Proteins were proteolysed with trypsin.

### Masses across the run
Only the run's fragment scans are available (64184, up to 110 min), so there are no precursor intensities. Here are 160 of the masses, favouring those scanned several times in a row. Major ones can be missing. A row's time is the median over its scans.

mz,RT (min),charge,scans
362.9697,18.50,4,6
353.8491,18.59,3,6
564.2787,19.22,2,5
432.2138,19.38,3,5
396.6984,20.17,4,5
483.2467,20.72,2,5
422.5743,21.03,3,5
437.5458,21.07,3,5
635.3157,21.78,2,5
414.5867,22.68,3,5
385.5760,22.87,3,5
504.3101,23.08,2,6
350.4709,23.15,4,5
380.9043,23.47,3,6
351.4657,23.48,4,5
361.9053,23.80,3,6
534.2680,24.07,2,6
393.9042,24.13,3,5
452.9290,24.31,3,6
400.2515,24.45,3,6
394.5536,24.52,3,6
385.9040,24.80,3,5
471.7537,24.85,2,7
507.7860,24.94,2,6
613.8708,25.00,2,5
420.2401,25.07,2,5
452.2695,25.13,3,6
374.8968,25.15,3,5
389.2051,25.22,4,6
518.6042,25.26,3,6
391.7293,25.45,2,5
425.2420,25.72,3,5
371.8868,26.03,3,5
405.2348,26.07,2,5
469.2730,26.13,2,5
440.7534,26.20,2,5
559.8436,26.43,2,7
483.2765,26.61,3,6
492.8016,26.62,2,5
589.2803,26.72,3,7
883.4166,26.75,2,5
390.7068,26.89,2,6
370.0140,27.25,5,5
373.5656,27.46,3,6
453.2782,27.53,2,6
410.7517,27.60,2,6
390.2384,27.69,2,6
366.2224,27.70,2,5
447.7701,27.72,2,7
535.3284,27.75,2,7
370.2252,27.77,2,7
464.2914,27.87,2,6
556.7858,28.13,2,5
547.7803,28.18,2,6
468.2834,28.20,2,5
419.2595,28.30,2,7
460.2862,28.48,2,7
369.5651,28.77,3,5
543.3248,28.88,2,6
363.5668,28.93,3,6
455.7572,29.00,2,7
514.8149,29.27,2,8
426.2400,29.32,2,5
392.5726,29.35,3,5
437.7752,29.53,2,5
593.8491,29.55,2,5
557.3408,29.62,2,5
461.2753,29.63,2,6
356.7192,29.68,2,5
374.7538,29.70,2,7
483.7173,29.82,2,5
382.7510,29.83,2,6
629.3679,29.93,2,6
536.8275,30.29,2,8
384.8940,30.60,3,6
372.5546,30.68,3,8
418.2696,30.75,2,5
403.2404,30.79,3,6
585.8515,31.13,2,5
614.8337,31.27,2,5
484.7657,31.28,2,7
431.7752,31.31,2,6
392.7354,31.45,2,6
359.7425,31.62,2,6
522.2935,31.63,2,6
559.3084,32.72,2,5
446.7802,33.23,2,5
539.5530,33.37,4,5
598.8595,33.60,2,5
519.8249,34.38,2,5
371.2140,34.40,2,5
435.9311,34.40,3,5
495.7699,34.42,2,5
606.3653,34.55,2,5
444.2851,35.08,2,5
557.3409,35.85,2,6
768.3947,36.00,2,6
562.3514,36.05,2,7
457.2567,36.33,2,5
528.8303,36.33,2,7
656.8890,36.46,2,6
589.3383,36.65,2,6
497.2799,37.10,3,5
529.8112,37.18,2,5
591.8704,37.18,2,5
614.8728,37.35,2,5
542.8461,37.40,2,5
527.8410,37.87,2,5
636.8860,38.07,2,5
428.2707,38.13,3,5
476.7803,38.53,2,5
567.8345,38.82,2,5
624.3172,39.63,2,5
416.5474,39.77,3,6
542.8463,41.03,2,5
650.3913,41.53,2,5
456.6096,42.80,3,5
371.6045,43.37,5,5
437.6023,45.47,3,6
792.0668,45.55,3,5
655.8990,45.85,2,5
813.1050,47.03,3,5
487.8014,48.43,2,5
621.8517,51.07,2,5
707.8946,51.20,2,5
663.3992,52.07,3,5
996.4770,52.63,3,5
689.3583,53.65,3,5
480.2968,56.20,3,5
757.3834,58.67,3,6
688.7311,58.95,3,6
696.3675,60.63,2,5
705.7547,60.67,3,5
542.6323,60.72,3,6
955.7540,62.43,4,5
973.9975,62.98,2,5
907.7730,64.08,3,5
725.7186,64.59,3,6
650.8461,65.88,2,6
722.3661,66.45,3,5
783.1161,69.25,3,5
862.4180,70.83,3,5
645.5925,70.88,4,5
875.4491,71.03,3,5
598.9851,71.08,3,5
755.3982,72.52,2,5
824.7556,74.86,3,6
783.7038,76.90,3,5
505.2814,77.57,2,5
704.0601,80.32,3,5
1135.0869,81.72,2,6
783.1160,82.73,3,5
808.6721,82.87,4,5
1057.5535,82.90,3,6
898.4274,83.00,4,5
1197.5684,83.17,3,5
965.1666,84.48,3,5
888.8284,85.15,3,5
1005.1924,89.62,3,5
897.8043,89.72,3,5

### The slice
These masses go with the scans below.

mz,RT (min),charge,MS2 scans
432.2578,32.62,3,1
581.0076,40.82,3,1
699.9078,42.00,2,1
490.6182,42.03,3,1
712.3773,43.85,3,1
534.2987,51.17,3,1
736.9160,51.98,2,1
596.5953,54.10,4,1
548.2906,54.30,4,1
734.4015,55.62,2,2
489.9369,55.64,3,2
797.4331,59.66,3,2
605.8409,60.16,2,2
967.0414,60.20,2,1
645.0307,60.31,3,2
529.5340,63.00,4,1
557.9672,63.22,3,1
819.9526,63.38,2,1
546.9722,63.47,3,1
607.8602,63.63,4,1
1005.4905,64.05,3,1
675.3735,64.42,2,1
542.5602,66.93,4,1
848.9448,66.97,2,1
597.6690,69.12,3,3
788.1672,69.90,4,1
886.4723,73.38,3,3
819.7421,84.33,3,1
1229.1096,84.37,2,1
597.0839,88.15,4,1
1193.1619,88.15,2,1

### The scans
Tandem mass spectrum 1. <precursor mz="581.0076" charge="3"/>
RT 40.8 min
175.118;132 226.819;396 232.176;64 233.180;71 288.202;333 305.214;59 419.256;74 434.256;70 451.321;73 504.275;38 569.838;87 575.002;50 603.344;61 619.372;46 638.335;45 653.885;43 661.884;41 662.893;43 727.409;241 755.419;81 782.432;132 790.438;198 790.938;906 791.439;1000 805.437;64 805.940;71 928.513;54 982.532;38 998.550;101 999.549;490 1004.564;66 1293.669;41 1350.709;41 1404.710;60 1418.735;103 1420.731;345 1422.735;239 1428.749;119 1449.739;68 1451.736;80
Interpreted peaks: {"y1+": 175.12, "y2+": 288.20, "y4+": 504.28, "y5+": 603.34, "y9++": 661.88, "b1+": 419.26, "b5++": 569.84, "b6++": 619.37, "b7++": 662.89, "b8++": 727.41, "b7-H2O++": 653.89, "precursor-H2O+++": 575.00, "whole tag": 305.21}
Peptide call: [+304.2071]-NTGK[+304.2071]EVSEIR (0.99)

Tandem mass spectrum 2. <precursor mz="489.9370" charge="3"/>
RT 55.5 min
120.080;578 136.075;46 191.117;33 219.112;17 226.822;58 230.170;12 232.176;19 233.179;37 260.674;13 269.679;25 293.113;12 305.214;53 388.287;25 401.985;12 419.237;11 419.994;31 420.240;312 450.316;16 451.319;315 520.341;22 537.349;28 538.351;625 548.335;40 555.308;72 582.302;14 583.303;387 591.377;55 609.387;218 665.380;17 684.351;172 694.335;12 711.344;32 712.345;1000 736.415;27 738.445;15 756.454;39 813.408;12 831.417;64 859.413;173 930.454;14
Interpreted peaks: {"y1+": 451.32, "y2+": 538.35, "y2++": 269.68, "y3+": 609.39, "y4+": 756.45, "b1+": 420.24, "b2+": 583.30, "b3+": 712.35, "b4+": 859.41, "b5+": 930.45, "y2-H2O+": 520.34, "y2-H2O++": 260.67, "y3-H2O+": 591.38, "y4-H2O+": 738.45, "b3-H2O+": 694.34, "a2+": 555.31, "a3+": 684.35, "a4+": 831.42, "internal-FA-CO": 191.12, "internal-FA": 219.11, "internal-YE": 293.11, "Imm-F": 120.08, "Imm-Y": 136.08, "whole tag": 305.21}
Peptide call: [+304.2071]-DYEFASK[+304.2071] (0.99)

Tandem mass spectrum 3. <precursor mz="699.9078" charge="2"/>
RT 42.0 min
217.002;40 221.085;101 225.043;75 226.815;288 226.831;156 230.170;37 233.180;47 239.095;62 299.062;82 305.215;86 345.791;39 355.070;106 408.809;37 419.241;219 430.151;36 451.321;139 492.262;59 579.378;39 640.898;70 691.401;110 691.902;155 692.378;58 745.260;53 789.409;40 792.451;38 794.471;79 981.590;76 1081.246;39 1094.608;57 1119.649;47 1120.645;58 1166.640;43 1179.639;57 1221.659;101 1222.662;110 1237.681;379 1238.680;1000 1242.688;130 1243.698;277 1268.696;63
Interpreted peaks: none made
Peptide call: none found

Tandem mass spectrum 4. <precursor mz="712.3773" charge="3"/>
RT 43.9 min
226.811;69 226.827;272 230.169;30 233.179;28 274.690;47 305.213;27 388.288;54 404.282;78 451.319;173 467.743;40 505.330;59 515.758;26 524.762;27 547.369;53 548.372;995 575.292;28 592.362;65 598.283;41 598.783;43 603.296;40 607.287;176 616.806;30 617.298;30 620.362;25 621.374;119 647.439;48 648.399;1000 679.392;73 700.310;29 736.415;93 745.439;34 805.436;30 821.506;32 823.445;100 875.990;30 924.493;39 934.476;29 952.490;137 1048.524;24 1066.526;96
Interpreted peaks: {"y1+": 451.32, "y2+": 548.37, "y2++": 274.69, "y3+": 647.44, "y5+": 821.51, "b1+": 404.28, "b2+": 505.33, "b3+": 592.36, "b4+": 679.39, "b5+": 736.42, "b6+": 823.45, "b7+": 952.49, "b8+": 1066.53, "b6-H2O+": 805.44, "b7-H2O+": 934.48, "b8-H2O+": 1048.52, "a7+": 924.49, "whole tag": 305.21}
Peptide call: [+304.2071]-VTSSGSENM[+15.9949]TSSVPK[+304.2071] (0.99)

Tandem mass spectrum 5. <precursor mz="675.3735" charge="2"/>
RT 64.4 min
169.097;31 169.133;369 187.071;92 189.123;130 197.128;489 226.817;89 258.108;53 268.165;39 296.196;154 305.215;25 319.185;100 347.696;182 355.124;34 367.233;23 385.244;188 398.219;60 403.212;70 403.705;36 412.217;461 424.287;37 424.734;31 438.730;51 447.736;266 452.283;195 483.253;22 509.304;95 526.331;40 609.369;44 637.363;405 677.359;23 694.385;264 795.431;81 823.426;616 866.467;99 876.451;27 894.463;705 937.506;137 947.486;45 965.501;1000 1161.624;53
Interpreted peaks: {"y2+": 189.12, "y4+": 385.24, "b1+": 452.28, "b2+": 509.30, "b3+": 637.36, "b4+": 694.39, "b5+": 823.43, "b6+": 894.46, "b7+": 965.50, "b9+": 1161.62, "y4-H2O+": 367.23, "b4-NH3+": 677.36, "b6-H2O+": 876.45, "b7-H2O+": 947.49, "a1+": 424.29, "a3+": 609.37, "a5+": 795.43, "a6+": 866.47, "a7+": 937.51, "internal-AP": 169.10, "internal-PV-CO": 169.13, "internal-GE": 187.07, "internal-PV": 197.13, "internal-GEA": 258.11, "internal-APV": 268.17, "internal-PVV": 296.20, "whole tag": 305.22}
Peptide call: [+304.2071]-FGQGEAAPVVA (0.99)

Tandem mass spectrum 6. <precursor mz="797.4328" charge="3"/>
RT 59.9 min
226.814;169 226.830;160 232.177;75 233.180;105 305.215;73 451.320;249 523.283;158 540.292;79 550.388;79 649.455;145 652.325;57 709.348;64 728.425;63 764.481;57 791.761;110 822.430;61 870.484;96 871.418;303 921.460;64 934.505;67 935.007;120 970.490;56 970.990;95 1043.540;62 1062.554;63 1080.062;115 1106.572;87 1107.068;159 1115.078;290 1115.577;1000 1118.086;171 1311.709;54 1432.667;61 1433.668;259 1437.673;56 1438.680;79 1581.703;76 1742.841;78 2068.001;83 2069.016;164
Interpreted peaks: {"y1+": 451.32, "y2+": 550.39, "y3+": 649.46, "y4+": 764.48, "y9+": 1311.71, "y14++": 934.51, "b1+": 523.28, "b2+": 652.33, "b3+": 709.35, "b4+": 822.43, "b6++": 540.29, "b12++": 871.42, "b14++": 970.49, "b6-NH3+": 1062.55, "precursor-NH3+++": 791.76, "whole tag": 305.22, "y14++ 13C": 935.01, "b14++ 13C": 970.99}
Peptide call: [+304.2071]-W[+31.9898]EGITRPYSAEDVVK[+304.2071] (0.90)

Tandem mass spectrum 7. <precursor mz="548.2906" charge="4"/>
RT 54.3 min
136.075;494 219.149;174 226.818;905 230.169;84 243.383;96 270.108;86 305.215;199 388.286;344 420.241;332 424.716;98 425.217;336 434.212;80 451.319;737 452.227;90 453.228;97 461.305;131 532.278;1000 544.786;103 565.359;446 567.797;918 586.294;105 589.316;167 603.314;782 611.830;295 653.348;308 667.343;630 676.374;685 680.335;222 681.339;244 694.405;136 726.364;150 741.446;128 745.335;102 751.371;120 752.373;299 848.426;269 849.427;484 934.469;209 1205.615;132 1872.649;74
Interpreted peaks: {"y1+": 451.32, "y2+": 565.36, "y3+": 694.41, "b6++": 532.28, "b7++": 567.80, "b8+": 1205.62, "b8++": 603.31, "b9++": 667.34, "Imm-Y": 136.08, "whole tag": 305.22}
Peptide call: [+304.2071]-WRDSVDAAQYENK[+304.2071] (0.99)

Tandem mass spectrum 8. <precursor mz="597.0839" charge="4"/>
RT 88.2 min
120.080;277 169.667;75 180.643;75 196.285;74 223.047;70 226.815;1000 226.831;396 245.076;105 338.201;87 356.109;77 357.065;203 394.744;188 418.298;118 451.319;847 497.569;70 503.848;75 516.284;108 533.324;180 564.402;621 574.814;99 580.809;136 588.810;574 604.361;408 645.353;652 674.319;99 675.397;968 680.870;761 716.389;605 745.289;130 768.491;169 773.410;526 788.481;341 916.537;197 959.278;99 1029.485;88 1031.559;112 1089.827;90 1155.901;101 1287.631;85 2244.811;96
Interpreted peaks: {"y1+": 451.32, "y2+": 564.40, "y4+": 768.49, "b1+": 418.30, "b2+": 533.32, "b3+": 604.36, "b4+": 675.40, "b5+": 788.48, "b6+": 916.54, "b7+": 1031.56, "Imm-F": 120.08}
Peptide call: [+304.2071]-LDAALQDEVAASEGFLK[+304.2071] (0.99)

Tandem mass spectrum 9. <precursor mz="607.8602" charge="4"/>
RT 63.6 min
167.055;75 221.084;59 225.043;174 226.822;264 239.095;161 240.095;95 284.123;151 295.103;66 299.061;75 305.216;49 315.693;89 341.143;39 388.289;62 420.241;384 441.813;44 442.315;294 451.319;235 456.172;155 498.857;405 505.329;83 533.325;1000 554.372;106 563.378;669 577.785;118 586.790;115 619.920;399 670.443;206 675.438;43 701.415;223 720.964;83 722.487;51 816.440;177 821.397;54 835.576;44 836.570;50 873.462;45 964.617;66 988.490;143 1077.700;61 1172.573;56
Interpreted peaks: {"y1+": 451.32, "y2++": 442.32, "y3++": 498.86, "y4++": 563.38, "y5++": 619.92, "y6++": 670.44, "y7++": 720.96, "b1+": 420.24, "b2+": 533.33, "b4+": 701.42, "b5+": 816.44, "b6+": 873.46, "b7+": 988.49, "y4-H2O++": 554.37, "b9-H2O+": 1172.57, "a2+": 505.33, "internal-PAD": 284.12, "internal-PADG": 341.14, "internal-PADGD": 456.17, "internal-EIK[+304.2071]": 675.44, "whole tag": 305.22}
Peptide call: [+304.2071]-DIPADGDTTIEIK[+304.2071]K[+304.2071] (0.99)

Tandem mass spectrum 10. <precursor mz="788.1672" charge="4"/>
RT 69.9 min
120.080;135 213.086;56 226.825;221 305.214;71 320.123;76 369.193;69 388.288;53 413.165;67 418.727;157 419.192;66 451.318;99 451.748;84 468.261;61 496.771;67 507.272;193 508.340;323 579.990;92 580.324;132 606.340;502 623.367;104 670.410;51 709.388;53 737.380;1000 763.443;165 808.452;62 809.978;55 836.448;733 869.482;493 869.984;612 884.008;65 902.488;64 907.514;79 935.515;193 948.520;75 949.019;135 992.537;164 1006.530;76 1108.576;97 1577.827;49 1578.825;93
Interpreted peaks: {"y1+": 451.32, "y2+": 508.34, "y3+": 623.37, "y6+": 907.51, "y7++": 670.41, "y9++": 763.44, "y11++": 869.48, "y11+++": 579.99, "y13++": 948.52, "b2+": 507.27, "b3+": 606.34, "b4+": 737.38, "b5+": 836.45, "b6+": 935.52, "b7+": 992.54, "a4+": 709.39, "a5+": 808.45, "internal-PD": 213.09, "internal-GFD": 320.12, "internal-VGFD": 419.19, "internal-PDGEK[+304.2071]A": 902.49, "Imm-F": 120.08, "whole tag": 305.21, "y11+++ 13C": 580.32, "y11++ 13C": 869.98, "y13++ 13C": 949.02}
Peptide call: [+304.2071]-SDVMVVGFDGTPDGEK[+304.2071]AVNDGK[+304.2071] (0.99)

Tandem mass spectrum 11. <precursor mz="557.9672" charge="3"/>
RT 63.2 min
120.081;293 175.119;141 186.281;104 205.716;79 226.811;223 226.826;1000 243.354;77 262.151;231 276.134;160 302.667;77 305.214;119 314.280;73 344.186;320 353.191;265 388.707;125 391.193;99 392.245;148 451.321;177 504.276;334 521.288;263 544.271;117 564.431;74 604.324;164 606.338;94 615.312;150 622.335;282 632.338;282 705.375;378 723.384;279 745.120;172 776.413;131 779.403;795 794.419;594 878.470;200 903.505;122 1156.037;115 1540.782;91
Interpreted peaks: {"y1+": 175.12, "y2+": 262.15, "y3+": 391.19, "y4+": 504.28, "y5+": 632.34, "y6+": 779.40, "y7+": 878.47, "b1+": 392.25, "b2+": 521.29, "b3+": 622.34, "b4+": 723.38, "b5+": 794.42, "y5-NH3+": 615.31, "b3-H2O+": 604.32, "b4-H2O+": 705.38, "b5-H2O+": 776.41, "internal-FQ": 276.13, "Imm-F": 120.08, "whole tag": 305.21}
Peptide call: [+304.2071]-SETTAVFQLESR (0.99)

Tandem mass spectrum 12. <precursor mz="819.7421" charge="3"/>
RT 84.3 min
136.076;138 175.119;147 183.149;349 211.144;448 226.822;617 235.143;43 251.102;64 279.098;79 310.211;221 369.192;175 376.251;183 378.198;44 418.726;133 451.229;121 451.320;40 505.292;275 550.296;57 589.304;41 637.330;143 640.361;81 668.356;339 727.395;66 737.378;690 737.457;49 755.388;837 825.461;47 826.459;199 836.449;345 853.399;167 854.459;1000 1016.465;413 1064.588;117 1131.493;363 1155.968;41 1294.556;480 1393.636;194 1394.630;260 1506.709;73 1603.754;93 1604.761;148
Interpreted peaks: {"y1+": 175.12, "y3+": 451.23, "y4+": 550.30, "y5+": 637.33, "y7+": 853.40, "y8+": 1016.47, "y9+": 1131.49, "y10+": 1294.56, "y11+": 1393.64, "y12+": 1506.71, "y13+": 1603.75, "b1+": 376.25, "b2+": 505.29, "b3+": 668.36, "b4+": 755.39, "b5+": 854.46, "b7+": 1064.59, "b4-H2O+": 737.38, "b5-H2O+": 836.45, "a3+": 640.36, "a4+": 727.40, "a5+": 826.46, "internal-PI-CO": 183.15, "internal-PI": 211.14, "internal-YS": 251.10, "internal-YD": 279.10, "internal-VPI": 310.21, "Imm-Y": 136.08, "y11+ 13C": 1394.63, "y13+ 13C": 1604.76}
Peptide call: [+304.2071]-AEYSVPIVYDYDTSVFER (0.99)

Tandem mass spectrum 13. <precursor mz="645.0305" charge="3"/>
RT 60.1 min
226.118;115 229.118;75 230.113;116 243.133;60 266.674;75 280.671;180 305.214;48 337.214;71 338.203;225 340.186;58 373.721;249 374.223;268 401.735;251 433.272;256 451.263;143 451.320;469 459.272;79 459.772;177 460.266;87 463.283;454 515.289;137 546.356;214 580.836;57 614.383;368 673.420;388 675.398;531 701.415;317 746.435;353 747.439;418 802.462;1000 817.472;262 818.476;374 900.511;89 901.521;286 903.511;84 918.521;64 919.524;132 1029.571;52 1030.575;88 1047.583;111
Interpreted peaks: {"y1+": 451.32, "y2+": 614.38, "y3+": 701.42, "y4++": 401.74, "y5+": 903.51, "b2+": 463.28, "b4+": 673.42, "b5+": 802.46, "b7+": 1030.58, "internal-EV": 229.12, "internal-IE": 243.13, "internal-PIE": 340.19, "whole tag": 305.21}
Peptide call: [+304.2071]-GTPIEVETTSYK[+304.2071] (0.99)

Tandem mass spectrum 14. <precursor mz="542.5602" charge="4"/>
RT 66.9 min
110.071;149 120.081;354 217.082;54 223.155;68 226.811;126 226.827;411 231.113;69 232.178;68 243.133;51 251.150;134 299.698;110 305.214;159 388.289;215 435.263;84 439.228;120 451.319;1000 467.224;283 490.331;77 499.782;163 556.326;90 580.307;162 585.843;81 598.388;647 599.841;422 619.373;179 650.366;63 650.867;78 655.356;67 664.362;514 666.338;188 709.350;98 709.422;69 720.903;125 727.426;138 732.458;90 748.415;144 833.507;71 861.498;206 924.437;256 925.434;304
Interpreted peaks: {"y1+": 451.32, "y2+": 598.39, "y2++": 299.70, "y3+": 727.43, "b2+": 217.08, "b4+": 467.22, "b5+": 580.31, "b6+": 709.35, "b8++": 599.84, "b9++": 664.36, "b10++": 720.90, "y3-H2O+": 709.42, "b9-H2O++": 655.36, "a4+": 439.23, "internal-LH-CO": 223.16, "internal-LE": 243.13, "internal-LH": 251.15, "internal-GK[+304.2071]": 490.33, "internal-EGK[+304.2071]": 619.37, "internal-LEGK[+304.2071]": 732.46, "internal-EGK[+304.2071]E": 748.42, "Imm-H": 110.07, "Imm-F": 120.08, "whole tag": 305.21}
Peptide call: DTLHLEGK[+304.2071]ELEFK[+304.2071] (0.99)

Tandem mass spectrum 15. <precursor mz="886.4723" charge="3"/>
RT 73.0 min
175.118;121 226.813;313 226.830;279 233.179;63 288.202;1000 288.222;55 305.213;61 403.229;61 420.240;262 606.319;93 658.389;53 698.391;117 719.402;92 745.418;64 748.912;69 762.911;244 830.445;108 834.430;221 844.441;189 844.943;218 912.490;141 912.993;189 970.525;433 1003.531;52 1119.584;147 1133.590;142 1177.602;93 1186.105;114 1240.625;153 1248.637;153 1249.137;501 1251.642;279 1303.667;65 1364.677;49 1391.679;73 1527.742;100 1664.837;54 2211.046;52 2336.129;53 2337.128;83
Interpreted peaks: {"y1+": 175.12, "y2+": 288.20, "y3+": 403.23, "y6+": 658.39, "y7+": 745.42, "y9+": 970.53, "y10+": 1133.59, "y12+": 1391.68, "y13++": 912.49, "y16++": 1119.58, "b1+": 420.24, "b2+": 606.32, "b3+": 719.40, "b4+": 834.43, "b6++": 698.39, "b7++": 762.91, "b8++": 844.44, "whole tag": 305.21, "b8++ 13C": 844.94, "y13++ 13C": 912.99}
Peptide call: [+304.2071]-N[+0.9840]WIDK[+304.2071]EEYPQSAAIDLR (0.99)

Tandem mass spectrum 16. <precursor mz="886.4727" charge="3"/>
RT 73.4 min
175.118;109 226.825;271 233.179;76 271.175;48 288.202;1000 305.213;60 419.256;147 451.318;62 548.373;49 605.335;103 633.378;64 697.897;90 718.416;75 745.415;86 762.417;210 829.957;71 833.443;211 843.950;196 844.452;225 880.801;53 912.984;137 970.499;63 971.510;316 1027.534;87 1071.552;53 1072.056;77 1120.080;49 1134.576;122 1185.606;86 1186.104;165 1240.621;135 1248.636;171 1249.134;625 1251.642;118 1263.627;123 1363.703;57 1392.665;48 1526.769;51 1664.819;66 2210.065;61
The same precursor as scan 15 and at about the same time. A modification may sit on another residue here, which would move the fragments between the two sites. Shared peaks include that scan's y1+, y2+ and y7+.
Interpreted peaks: {"y1+": 175.12, "y2+": 288.20, "y7+": 745.42, "y9+": 971.51, "y10+": 1134.58, "y11+": 1263.63, "y12+": 1392.67, "y13++": 912.98, "y14++": 970.50, "y16++": 1120.08, "b1+": 419.26, "b2+": 605.34, "b3+": 718.42, "b4+": 833.44, "b5++": 633.38, "b6++": 697.90, "b7++": 762.42, "b8++": 843.95, "b13++": 1071.55, "b15++": 1185.61, "y2-NH3+": 271.18, "precursor-NH3+++": 880.80, "whole tag": 305.21, "b8++ 13C": 844.45, "b13++ 13C": 1072.06, "b15++ 13C": 1186.10}
Peptide call: [+304.2071]-NWIDK[+304.2071]EEYPQ[+0.9840]SAAIDLR (0.98)

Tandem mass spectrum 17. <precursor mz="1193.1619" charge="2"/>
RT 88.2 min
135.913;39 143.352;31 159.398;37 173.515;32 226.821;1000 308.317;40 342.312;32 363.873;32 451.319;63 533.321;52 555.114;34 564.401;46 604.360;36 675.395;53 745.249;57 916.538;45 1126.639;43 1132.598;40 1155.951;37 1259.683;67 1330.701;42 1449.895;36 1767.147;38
The same neutral mass as scan 8, in a different charge state and at about the same time. Shared peaks include scan 8's b2+, b3+, b4+, b6+, y1+ and y2+.
Interpreted peaks: {"y1+": 451.32, "y2+": 564.40, "y8+": 1126.64, "b2+": 533.32, "b3+": 604.36, "b4+": 675.40, "b6+": 916.54, "b9+": 1259.68, "b10+": 1330.70}
Peptide call: [+304.2071]-LDAALQDEVAASEGFLK[+304.2071] (0.99)

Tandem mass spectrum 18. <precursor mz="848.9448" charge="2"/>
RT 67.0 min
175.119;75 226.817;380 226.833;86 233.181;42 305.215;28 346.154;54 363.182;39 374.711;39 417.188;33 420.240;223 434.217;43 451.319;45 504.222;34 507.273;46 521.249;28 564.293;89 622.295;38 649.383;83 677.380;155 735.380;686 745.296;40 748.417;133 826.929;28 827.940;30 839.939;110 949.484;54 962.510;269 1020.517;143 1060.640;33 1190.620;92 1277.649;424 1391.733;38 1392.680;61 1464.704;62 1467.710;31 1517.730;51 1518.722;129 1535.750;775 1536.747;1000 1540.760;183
Interpreted peaks: {"y1+": 175.12, "y3+": 363.18, "y4+": 434.22, "y5+": 521.25, "y6+": 622.30, "y7+": 735.38, "y9+": 949.48, "y10+": 1020.52, "y12+": 1190.62, "y13+": 1277.65, "b1+": 420.24, "b2+": 507.27, "b3+": 564.29, "b4+": 677.38, "b5+": 748.42, "b7+": 962.51, "b12+": 1391.73, "y3-NH3+": 346.15, "y4-NH3+": 417.19, "y5-NH3+": 504.22, "a4+": 649.38, "precursor-H2O++": 839.94, "whole tag": 305.22}
Peptide call: [+304.2071]-DSGIAVDLTSAGMR (0.99)

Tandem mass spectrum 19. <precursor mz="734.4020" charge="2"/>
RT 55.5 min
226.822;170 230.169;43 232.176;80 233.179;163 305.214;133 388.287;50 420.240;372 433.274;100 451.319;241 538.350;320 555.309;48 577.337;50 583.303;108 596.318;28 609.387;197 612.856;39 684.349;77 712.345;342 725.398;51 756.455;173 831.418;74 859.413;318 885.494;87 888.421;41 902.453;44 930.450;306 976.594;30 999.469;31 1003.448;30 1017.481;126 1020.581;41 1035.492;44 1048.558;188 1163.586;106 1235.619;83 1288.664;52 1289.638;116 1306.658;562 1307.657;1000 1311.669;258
Same neutral mass as scan 2, in a different charge state and at about the same time. The peaks in common include that scan's b2+, b3+, b4+, b5+, y1+, y2+, y3+ and y4+.
Interpreted peaks: {"y1+": 451.32, "y2+": 538.35, "y3+": 609.39, "y4+": 756.46, "y5+": 885.49, "y6+": 1048.56, "b1+": 420.24, "b2+": 583.30, "b3+": 712.35, "b4+": 859.41, "b5+": 930.45, "b6+": 1017.48, "b6-H2O+": 999.47, "a2+": 555.31, "a3+": 684.35, "a4+": 831.42, "a5+": 902.45, "precursor-H2O++": 725.40, "whole tag": 305.21}
Peptide call: [+304.2071]-DYEFASK[+304.2071] (0.99)

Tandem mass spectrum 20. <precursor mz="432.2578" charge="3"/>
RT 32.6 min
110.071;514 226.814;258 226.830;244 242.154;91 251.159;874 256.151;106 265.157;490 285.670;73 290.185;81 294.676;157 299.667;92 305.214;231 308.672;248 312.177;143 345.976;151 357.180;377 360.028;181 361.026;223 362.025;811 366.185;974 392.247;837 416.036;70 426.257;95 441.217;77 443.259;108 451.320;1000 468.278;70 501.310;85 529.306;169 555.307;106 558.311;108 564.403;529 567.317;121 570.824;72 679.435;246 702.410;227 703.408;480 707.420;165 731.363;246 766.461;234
Interpreted peaks: none made
Peptide call: none found

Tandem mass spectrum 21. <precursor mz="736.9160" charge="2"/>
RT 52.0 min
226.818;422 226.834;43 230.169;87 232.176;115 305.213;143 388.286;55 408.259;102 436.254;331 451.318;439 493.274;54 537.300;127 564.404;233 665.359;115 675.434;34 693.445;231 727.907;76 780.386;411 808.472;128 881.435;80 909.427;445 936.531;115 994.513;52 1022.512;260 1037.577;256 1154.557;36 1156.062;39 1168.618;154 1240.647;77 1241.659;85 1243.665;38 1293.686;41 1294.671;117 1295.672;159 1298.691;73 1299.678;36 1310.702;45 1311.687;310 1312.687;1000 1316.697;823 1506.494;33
Interpreted peaks: {"y1+": 451.32, "y2+": 564.40, "y3+": 693.45, "y4+": 808.47, "y5+": 936.53, "y6+": 1037.58, "b1+": 436.25, "b2+": 537.30, "b3+": 665.36, "b4+": 780.39, "b5+": 909.43, "b6+": 1022.51, "y3-H2O+": 675.43, "a1+": 408.26, "a5+": 881.44, "a6+": 994.51, "precursor-H2O++": 727.91, "whole tag": 305.21}
Peptide call: [+304.2071]-MTQDELK[+304.2071] (0.99)

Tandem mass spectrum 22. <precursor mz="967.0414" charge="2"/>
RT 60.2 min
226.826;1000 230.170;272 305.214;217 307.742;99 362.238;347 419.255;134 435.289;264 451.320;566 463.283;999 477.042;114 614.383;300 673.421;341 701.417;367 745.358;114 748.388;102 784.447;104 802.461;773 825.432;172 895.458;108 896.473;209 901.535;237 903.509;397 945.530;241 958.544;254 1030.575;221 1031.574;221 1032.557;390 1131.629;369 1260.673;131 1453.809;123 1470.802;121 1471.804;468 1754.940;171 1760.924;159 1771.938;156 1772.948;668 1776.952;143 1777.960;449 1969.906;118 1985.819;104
The same neutral mass as scan 13, in a different charge state and at about the same time. Shared peaks include scan 13's b2+, b4+, b5+, b7+, y1+, y2+, y3+ and y5+.
Interpreted peaks: {"y1+": 451.32, "y2+": 614.38, "y3+": 701.42, "y5+": 903.51, "y6+": 1032.56, "y8+": 1260.67, "y10+": 1470.80, "b1+": 362.24, "b2+": 463.28, "b4+": 673.42, "b5+": 802.46, "b6+": 901.54, "b7+": 1030.58, "b8+": 1131.63, "b5-H2O+": 784.45, "a2+": 435.29, "precursor-NH3++": 958.54, "whole tag": 305.21, "b7+ 13C": 1031.57}
Peptide call: [+304.2071]-GTPIEVETTSYK[+304.2071] (0.99)

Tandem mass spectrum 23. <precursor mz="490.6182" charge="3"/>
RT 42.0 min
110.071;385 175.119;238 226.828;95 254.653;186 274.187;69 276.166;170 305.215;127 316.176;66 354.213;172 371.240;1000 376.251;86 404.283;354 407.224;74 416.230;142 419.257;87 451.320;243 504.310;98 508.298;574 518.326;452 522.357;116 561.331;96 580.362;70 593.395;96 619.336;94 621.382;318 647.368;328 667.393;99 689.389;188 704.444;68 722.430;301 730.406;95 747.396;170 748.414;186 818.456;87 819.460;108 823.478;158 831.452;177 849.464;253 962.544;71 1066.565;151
Interpreted peaks: {"y1+": 175.12, "y2+": 274.19, "y3+": 371.24, "y4+": 508.30, "y4++": 254.65, "y5+": 621.38, "y6+": 722.43, "y7+": 823.48, "y9+": 1066.57, "b1+": 404.28, "b2+": 518.33, "b3+": 647.37, "b4+": 748.41, "b5+": 849.46, "b6+": 962.54, "y3-NH3+": 354.21, "b4-H2O+": 730.41, "b5-H2O+": 831.45, "Imm-H": 110.07, "whole tag": 305.22}
Peptide call: [+304.2071]-VNETTLHPVR (0.99)

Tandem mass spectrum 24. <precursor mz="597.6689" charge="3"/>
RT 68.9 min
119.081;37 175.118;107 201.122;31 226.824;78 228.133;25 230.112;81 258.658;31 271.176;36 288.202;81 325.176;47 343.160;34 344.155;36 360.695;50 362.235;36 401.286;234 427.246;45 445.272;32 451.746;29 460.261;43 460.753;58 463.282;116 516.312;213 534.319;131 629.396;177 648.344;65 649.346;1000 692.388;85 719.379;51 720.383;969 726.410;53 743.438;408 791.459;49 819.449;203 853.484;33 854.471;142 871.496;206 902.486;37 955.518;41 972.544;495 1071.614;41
Interpreted peaks: {"y1+": 175.12, "y2+": 288.20, "y3+": 401.29, "y4+": 516.31, "y4++": 258.66, "y5+": 629.40, "y6+": 743.44, "y7+": 871.50, "y8+": 972.54, "y9+": 1071.61, "b1+": 362.24, "b2+": 463.28, "b3+": 534.32, "b4+": 649.35, "b5+": 720.38, "b6+": 819.45, "y2-NH3+": 271.18, "y6-NH3+": 726.41, "y7-H2O+": 853.48, "y7-NH3+": 854.47, "y7-H2O++": 427.25, "y8-NH3+": 955.52, "b2-H2O+": 445.27, "b7-H2O+": 902.49, "a5+": 692.39, "a6+": 791.46, "internal-VT": 201.12, "internal-NL": 228.13, "internal-TQ": 230.11, "internal-NLD": 343.16, "internal-TQN": 344.16}
Peptide call: [+304.2071]-GTADAVTQNLDIIR (0.99)

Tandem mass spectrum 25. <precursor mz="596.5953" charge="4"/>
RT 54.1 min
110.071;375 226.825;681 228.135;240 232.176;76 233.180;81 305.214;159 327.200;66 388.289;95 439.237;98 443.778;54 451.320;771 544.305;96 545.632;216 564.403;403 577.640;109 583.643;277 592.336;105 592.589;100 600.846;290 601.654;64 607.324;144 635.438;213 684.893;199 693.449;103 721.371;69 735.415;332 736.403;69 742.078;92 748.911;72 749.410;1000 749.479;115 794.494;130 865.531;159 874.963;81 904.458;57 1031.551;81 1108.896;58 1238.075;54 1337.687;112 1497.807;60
Interpreted peaks: {"y1+": 451.32, "y2+": 564.40, "y3+": 635.44, "y4+": 749.48, "y5++": 443.78, "y8++": 592.34, "b4+": 721.37, "b5++": 439.24, "b7++": 544.31, "b8++": 600.85, "b10++": 684.89, "b11+": 1497.81, "b11++": 749.41, "b12+++": 545.63, "b13++": 874.96, "b13+++": 583.64, "b14+++": 607.32, "Imm-H": 110.07, "whole tag": 305.21}
Peptide call: [+304.2071]-EATDRPLLPAEHNALK[+304.2071] (0.99)

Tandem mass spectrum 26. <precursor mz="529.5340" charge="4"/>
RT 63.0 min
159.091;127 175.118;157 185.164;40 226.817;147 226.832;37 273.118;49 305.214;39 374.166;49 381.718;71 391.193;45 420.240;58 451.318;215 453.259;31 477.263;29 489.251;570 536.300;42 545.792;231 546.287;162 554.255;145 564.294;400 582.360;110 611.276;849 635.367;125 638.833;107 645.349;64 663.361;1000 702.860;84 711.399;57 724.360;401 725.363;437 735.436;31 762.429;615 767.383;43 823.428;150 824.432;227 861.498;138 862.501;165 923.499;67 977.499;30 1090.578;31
Interpreted peaks: {"y1+": 451.32, "y2+": 582.36, "y3+": 711.40, "b6+": 977.50, "b6++": 489.25, "b7+": 1090.58, "b7++": 545.79, "b8++": 638.83, "b9++": 702.86, "b10++": 767.38, "Imm-W": 159.09, "whole tag": 305.21}
Peptide call: [+304.2071]-TREGNDLWQEMK[+304.2071] (0.99)
Probably mixed in: [+304.2071]-DGSVVVLGYTDR, charge 3, m/z 528.96; its peaks: y1+ 175.12, y3+ 391.19, b2+ 477.26, y4+ 554.26, b3+ 564.29, y5+ 611.28, b4+ 663.36, y6+ 724.36, b5+ 762.43, y7+ 823.43, b6+ 861.50

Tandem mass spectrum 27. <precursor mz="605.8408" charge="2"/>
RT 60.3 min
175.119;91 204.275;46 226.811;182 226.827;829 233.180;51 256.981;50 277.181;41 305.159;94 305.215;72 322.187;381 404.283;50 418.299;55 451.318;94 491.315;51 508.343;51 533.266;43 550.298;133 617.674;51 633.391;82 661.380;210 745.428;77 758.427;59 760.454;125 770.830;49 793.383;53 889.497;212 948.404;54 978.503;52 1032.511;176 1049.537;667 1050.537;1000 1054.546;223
Interpreted peaks: {"y1+": 175.12, "y2+": 322.19, "y4+": 550.30, "y6+": 793.38, "b1+": 418.30, "b3+": 661.38, "b4+": 760.45, "b5+": 889.50, "y2-NH3+": 305.16, "y4-NH3+": 533.27, "a3+": 633.39, "whole tag": 305.22}
Peptide call: [+304.2071]-LNEVEFR (0.95)

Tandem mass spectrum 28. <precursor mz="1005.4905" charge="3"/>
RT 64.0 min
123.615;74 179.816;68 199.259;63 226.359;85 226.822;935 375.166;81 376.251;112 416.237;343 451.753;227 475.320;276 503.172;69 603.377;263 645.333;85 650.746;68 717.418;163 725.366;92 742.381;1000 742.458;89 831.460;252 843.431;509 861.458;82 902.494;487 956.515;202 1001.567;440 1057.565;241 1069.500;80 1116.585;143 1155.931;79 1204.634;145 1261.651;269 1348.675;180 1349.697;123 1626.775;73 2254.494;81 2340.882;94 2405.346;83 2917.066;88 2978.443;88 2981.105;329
Interpreted peaks: {"y6+": 645.33, "y7+": 742.38, "y8+": 843.43, "y9+": 956.52, "y10+": 1057.57, "y11+": 1204.63, "y12+": 1261.65, "y13+": 1348.68, "y15+": 1626.78, "b1+": 376.25, "b2+": 475.32, "b3+": 603.38, "b4+": 717.42, "b5+": 831.46, "b6+": 902.49, "b7+": 1001.57, "b8+": 1116.59, "y7-NH3+": 725.37}
Peptide call: [+304.2071]-AVQNNAVDSGQDYSGFTLTPSAQSPR (0.90)

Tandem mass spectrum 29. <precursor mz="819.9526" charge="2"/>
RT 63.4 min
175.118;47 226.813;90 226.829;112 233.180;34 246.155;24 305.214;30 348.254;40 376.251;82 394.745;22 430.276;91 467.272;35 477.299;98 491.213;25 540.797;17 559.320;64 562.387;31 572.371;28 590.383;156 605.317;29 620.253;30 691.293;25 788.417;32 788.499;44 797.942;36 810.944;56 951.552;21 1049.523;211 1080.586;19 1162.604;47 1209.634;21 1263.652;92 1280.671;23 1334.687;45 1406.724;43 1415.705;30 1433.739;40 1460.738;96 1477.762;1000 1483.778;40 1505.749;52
Interpreted peaks: {"y1+": 175.12, "y2+": 246.16, "y4+": 430.28, "y5+": 559.32, "y9+": 1049.52, "y10+": 1162.60, "y11+": 1263.65, "b1+": 376.25, "b2+": 477.30, "b3+": 590.38, "b6+": 951.55, "b7+": 1080.59, "b8+": 1209.63, "b9+": 1280.67, "b3-H2O+": 572.37, "a1+": 348.25, "a3+": 562.39, "precursor-H2O++": 810.94, "internal-PTYE": 491.21, "internal-PTYEE": 620.25, "internal-PTYEEA": 691.29, "whole tag": 305.21}
Peptide call: [+304.2071]-ATLPTYEEAIAR (0.99)

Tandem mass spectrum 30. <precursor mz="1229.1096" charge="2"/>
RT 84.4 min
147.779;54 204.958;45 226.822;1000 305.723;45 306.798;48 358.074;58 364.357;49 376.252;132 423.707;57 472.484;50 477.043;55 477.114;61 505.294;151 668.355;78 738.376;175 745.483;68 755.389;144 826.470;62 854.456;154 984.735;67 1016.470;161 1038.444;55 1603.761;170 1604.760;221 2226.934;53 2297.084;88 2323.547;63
Same neutral mass as scan 12, at another charge and at about the same time. The peaks in common include scan 12's b1+, b2+, b3+, b4+, b5+, y8+ and y13+.
Interpreted peaks: {"y6+": 738.38, "y8+": 1016.47, "y13+": 1603.76, "b1+": 376.25, "b2+": 505.29, "b3+": 668.36, "b4+": 755.39, "b5+": 854.46, "y13+ 13C": 1604.76}
Peptide call: [+304.2071]-AEYSVPIVYDYDTSVFER (0.90)

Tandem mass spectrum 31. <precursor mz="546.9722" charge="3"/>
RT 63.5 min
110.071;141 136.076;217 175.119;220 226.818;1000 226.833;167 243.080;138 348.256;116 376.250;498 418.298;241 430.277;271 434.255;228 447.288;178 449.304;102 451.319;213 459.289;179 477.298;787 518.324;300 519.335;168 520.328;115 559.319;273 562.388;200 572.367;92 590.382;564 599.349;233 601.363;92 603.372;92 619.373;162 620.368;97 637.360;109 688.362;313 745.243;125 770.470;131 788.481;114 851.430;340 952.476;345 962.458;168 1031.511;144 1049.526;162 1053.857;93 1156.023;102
The same neutral mass as scan 29, at another charge and at about the same time. Recurring here: scan 29's b1+, b2+, b3+, y1+, y4+, y5+ and y9+.
Interpreted peaks: {"y1+": 175.12, "y4+": 430.28, "y5+": 559.32, "y6+": 688.36, "y7+": 851.43, "y8+": 952.48, "y9+": 1049.53, "b1+": 376.25, "b2+": 477.30, "b3+": 590.38, "b5+": 788.48, "y9-H2O+": 1031.51, "b2-H2O+": 459.29, "b3-H2O+": 572.37, "b5-H2O+": 770.47, "a1+": 348.26, "a2+": 449.30, "a3+": 562.39, "Imm-Y": 136.08}
Peptide call: [+304.2071]-ATLPTYEEAIAR (0.99)

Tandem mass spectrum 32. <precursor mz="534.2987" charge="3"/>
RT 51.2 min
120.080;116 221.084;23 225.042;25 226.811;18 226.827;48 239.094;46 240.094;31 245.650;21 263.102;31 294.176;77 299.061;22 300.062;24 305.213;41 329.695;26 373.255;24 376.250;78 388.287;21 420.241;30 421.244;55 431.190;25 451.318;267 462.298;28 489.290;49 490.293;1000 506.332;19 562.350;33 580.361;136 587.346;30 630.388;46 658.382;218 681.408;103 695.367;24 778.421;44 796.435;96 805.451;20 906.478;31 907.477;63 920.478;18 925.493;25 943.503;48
Interpreted peaks: {"y1+": 451.32, "y2+": 580.36, "y3+": 681.41, "y4+": 796.44, "y5+": 943.50, "b1+": 376.25, "b2+": 490.29, "b3+": 587.35, "b4+": 658.38, "b5+": 805.45, "b6+": 920.48, "y2-H2O+": 562.35, "y4-H2O+": 778.42, "y5-H2O+": 925.49, "a2+": 462.30, "a4+": 630.39, "internal-FD": 263.10, "internal-PAFD": 431.19, "Imm-F": 120.08, "whole tag": 305.21}
Peptide call: [+304.2071]-ANPAFDTEK[+304.2071] (0.99)

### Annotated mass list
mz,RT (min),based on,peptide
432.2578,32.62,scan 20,not assigned
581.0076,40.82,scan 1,[+304.2071]-NTGK[+304.2071]EVSEIR
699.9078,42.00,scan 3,not assigned
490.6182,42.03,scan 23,[+304.2071]-VNETTLHPVR
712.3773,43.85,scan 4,[+304.2071]-VTSSGSENM[+15.9949]TSSVPK[+304.2071]
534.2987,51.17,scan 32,[+304.2071]-ANPAFDTEK[+304.2071]
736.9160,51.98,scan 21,[+304.2071]-MTQDELK[+304.2071]
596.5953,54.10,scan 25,[+304.2071]-EATDRPLLPAEHNALK[+304.2071]
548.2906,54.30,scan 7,[+304.2071]-WRDSVDAAQYENK[+304.2071]
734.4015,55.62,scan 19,[+304.2071]-DYEFASK[+304.2071]
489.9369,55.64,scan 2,[+304.2071]-DYEFASK[+304.2071]
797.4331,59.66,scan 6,[+304.2071]-W[+31.9898]EGITRPYSAEDVVK[+304.2071]
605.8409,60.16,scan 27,[+304.2071]-LNEVEFR
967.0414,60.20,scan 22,[+304.2071]-GTPIEVETTSYK[+304.2071]
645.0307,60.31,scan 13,[+304.2071]-GTPIEVETTSYK[+304.2071]
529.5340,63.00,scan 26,[+304.2071]-TREGNDLWQEMK[+304.2071]
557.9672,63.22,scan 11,[+304.2071]-SETTAVFQLESR
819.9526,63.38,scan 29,[+304.2071]-ATLPTYEEAIAR
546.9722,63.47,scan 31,[+304.2071]-ATLPTYEEAIAR
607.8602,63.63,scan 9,[+304.2071]-DIPADGDTTIEIK[+304.2071]K[+304.2071]
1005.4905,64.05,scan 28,[+304.2071]-AVQNNAVDSGQDYSGFTLTPSAQSPR
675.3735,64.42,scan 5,[+304.2071]-FGQGEAAPVVA
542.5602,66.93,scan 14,DTLHLEGK[+304.2071]ELEFK[+304.2071]
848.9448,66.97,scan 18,[+304.2071]-DSGIAVDLTSAGMR
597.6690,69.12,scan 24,[+304.2071]-GTADAVTQNLDIIR
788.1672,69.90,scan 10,[+304.2071]-SDVMVVGFDGTPDGEK[+304.2071]AVNDGK[+304.2071]
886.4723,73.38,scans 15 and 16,[+304.2071]-N[+0.9840]WIDK[+304.2071]EEYPQSAAIDLR
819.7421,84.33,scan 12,[+304.2071]-AEYSVPIVYDYDTSVFER
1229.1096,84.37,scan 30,[+304.2071]-AEYSVPIVYDYDTSVFER
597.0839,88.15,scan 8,[+304.2071]-LDAALQDEVAASEGFLK[+304.2071]
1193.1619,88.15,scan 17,[+304.2071]-LDAALQDEVAASEGFLK[+304.2071]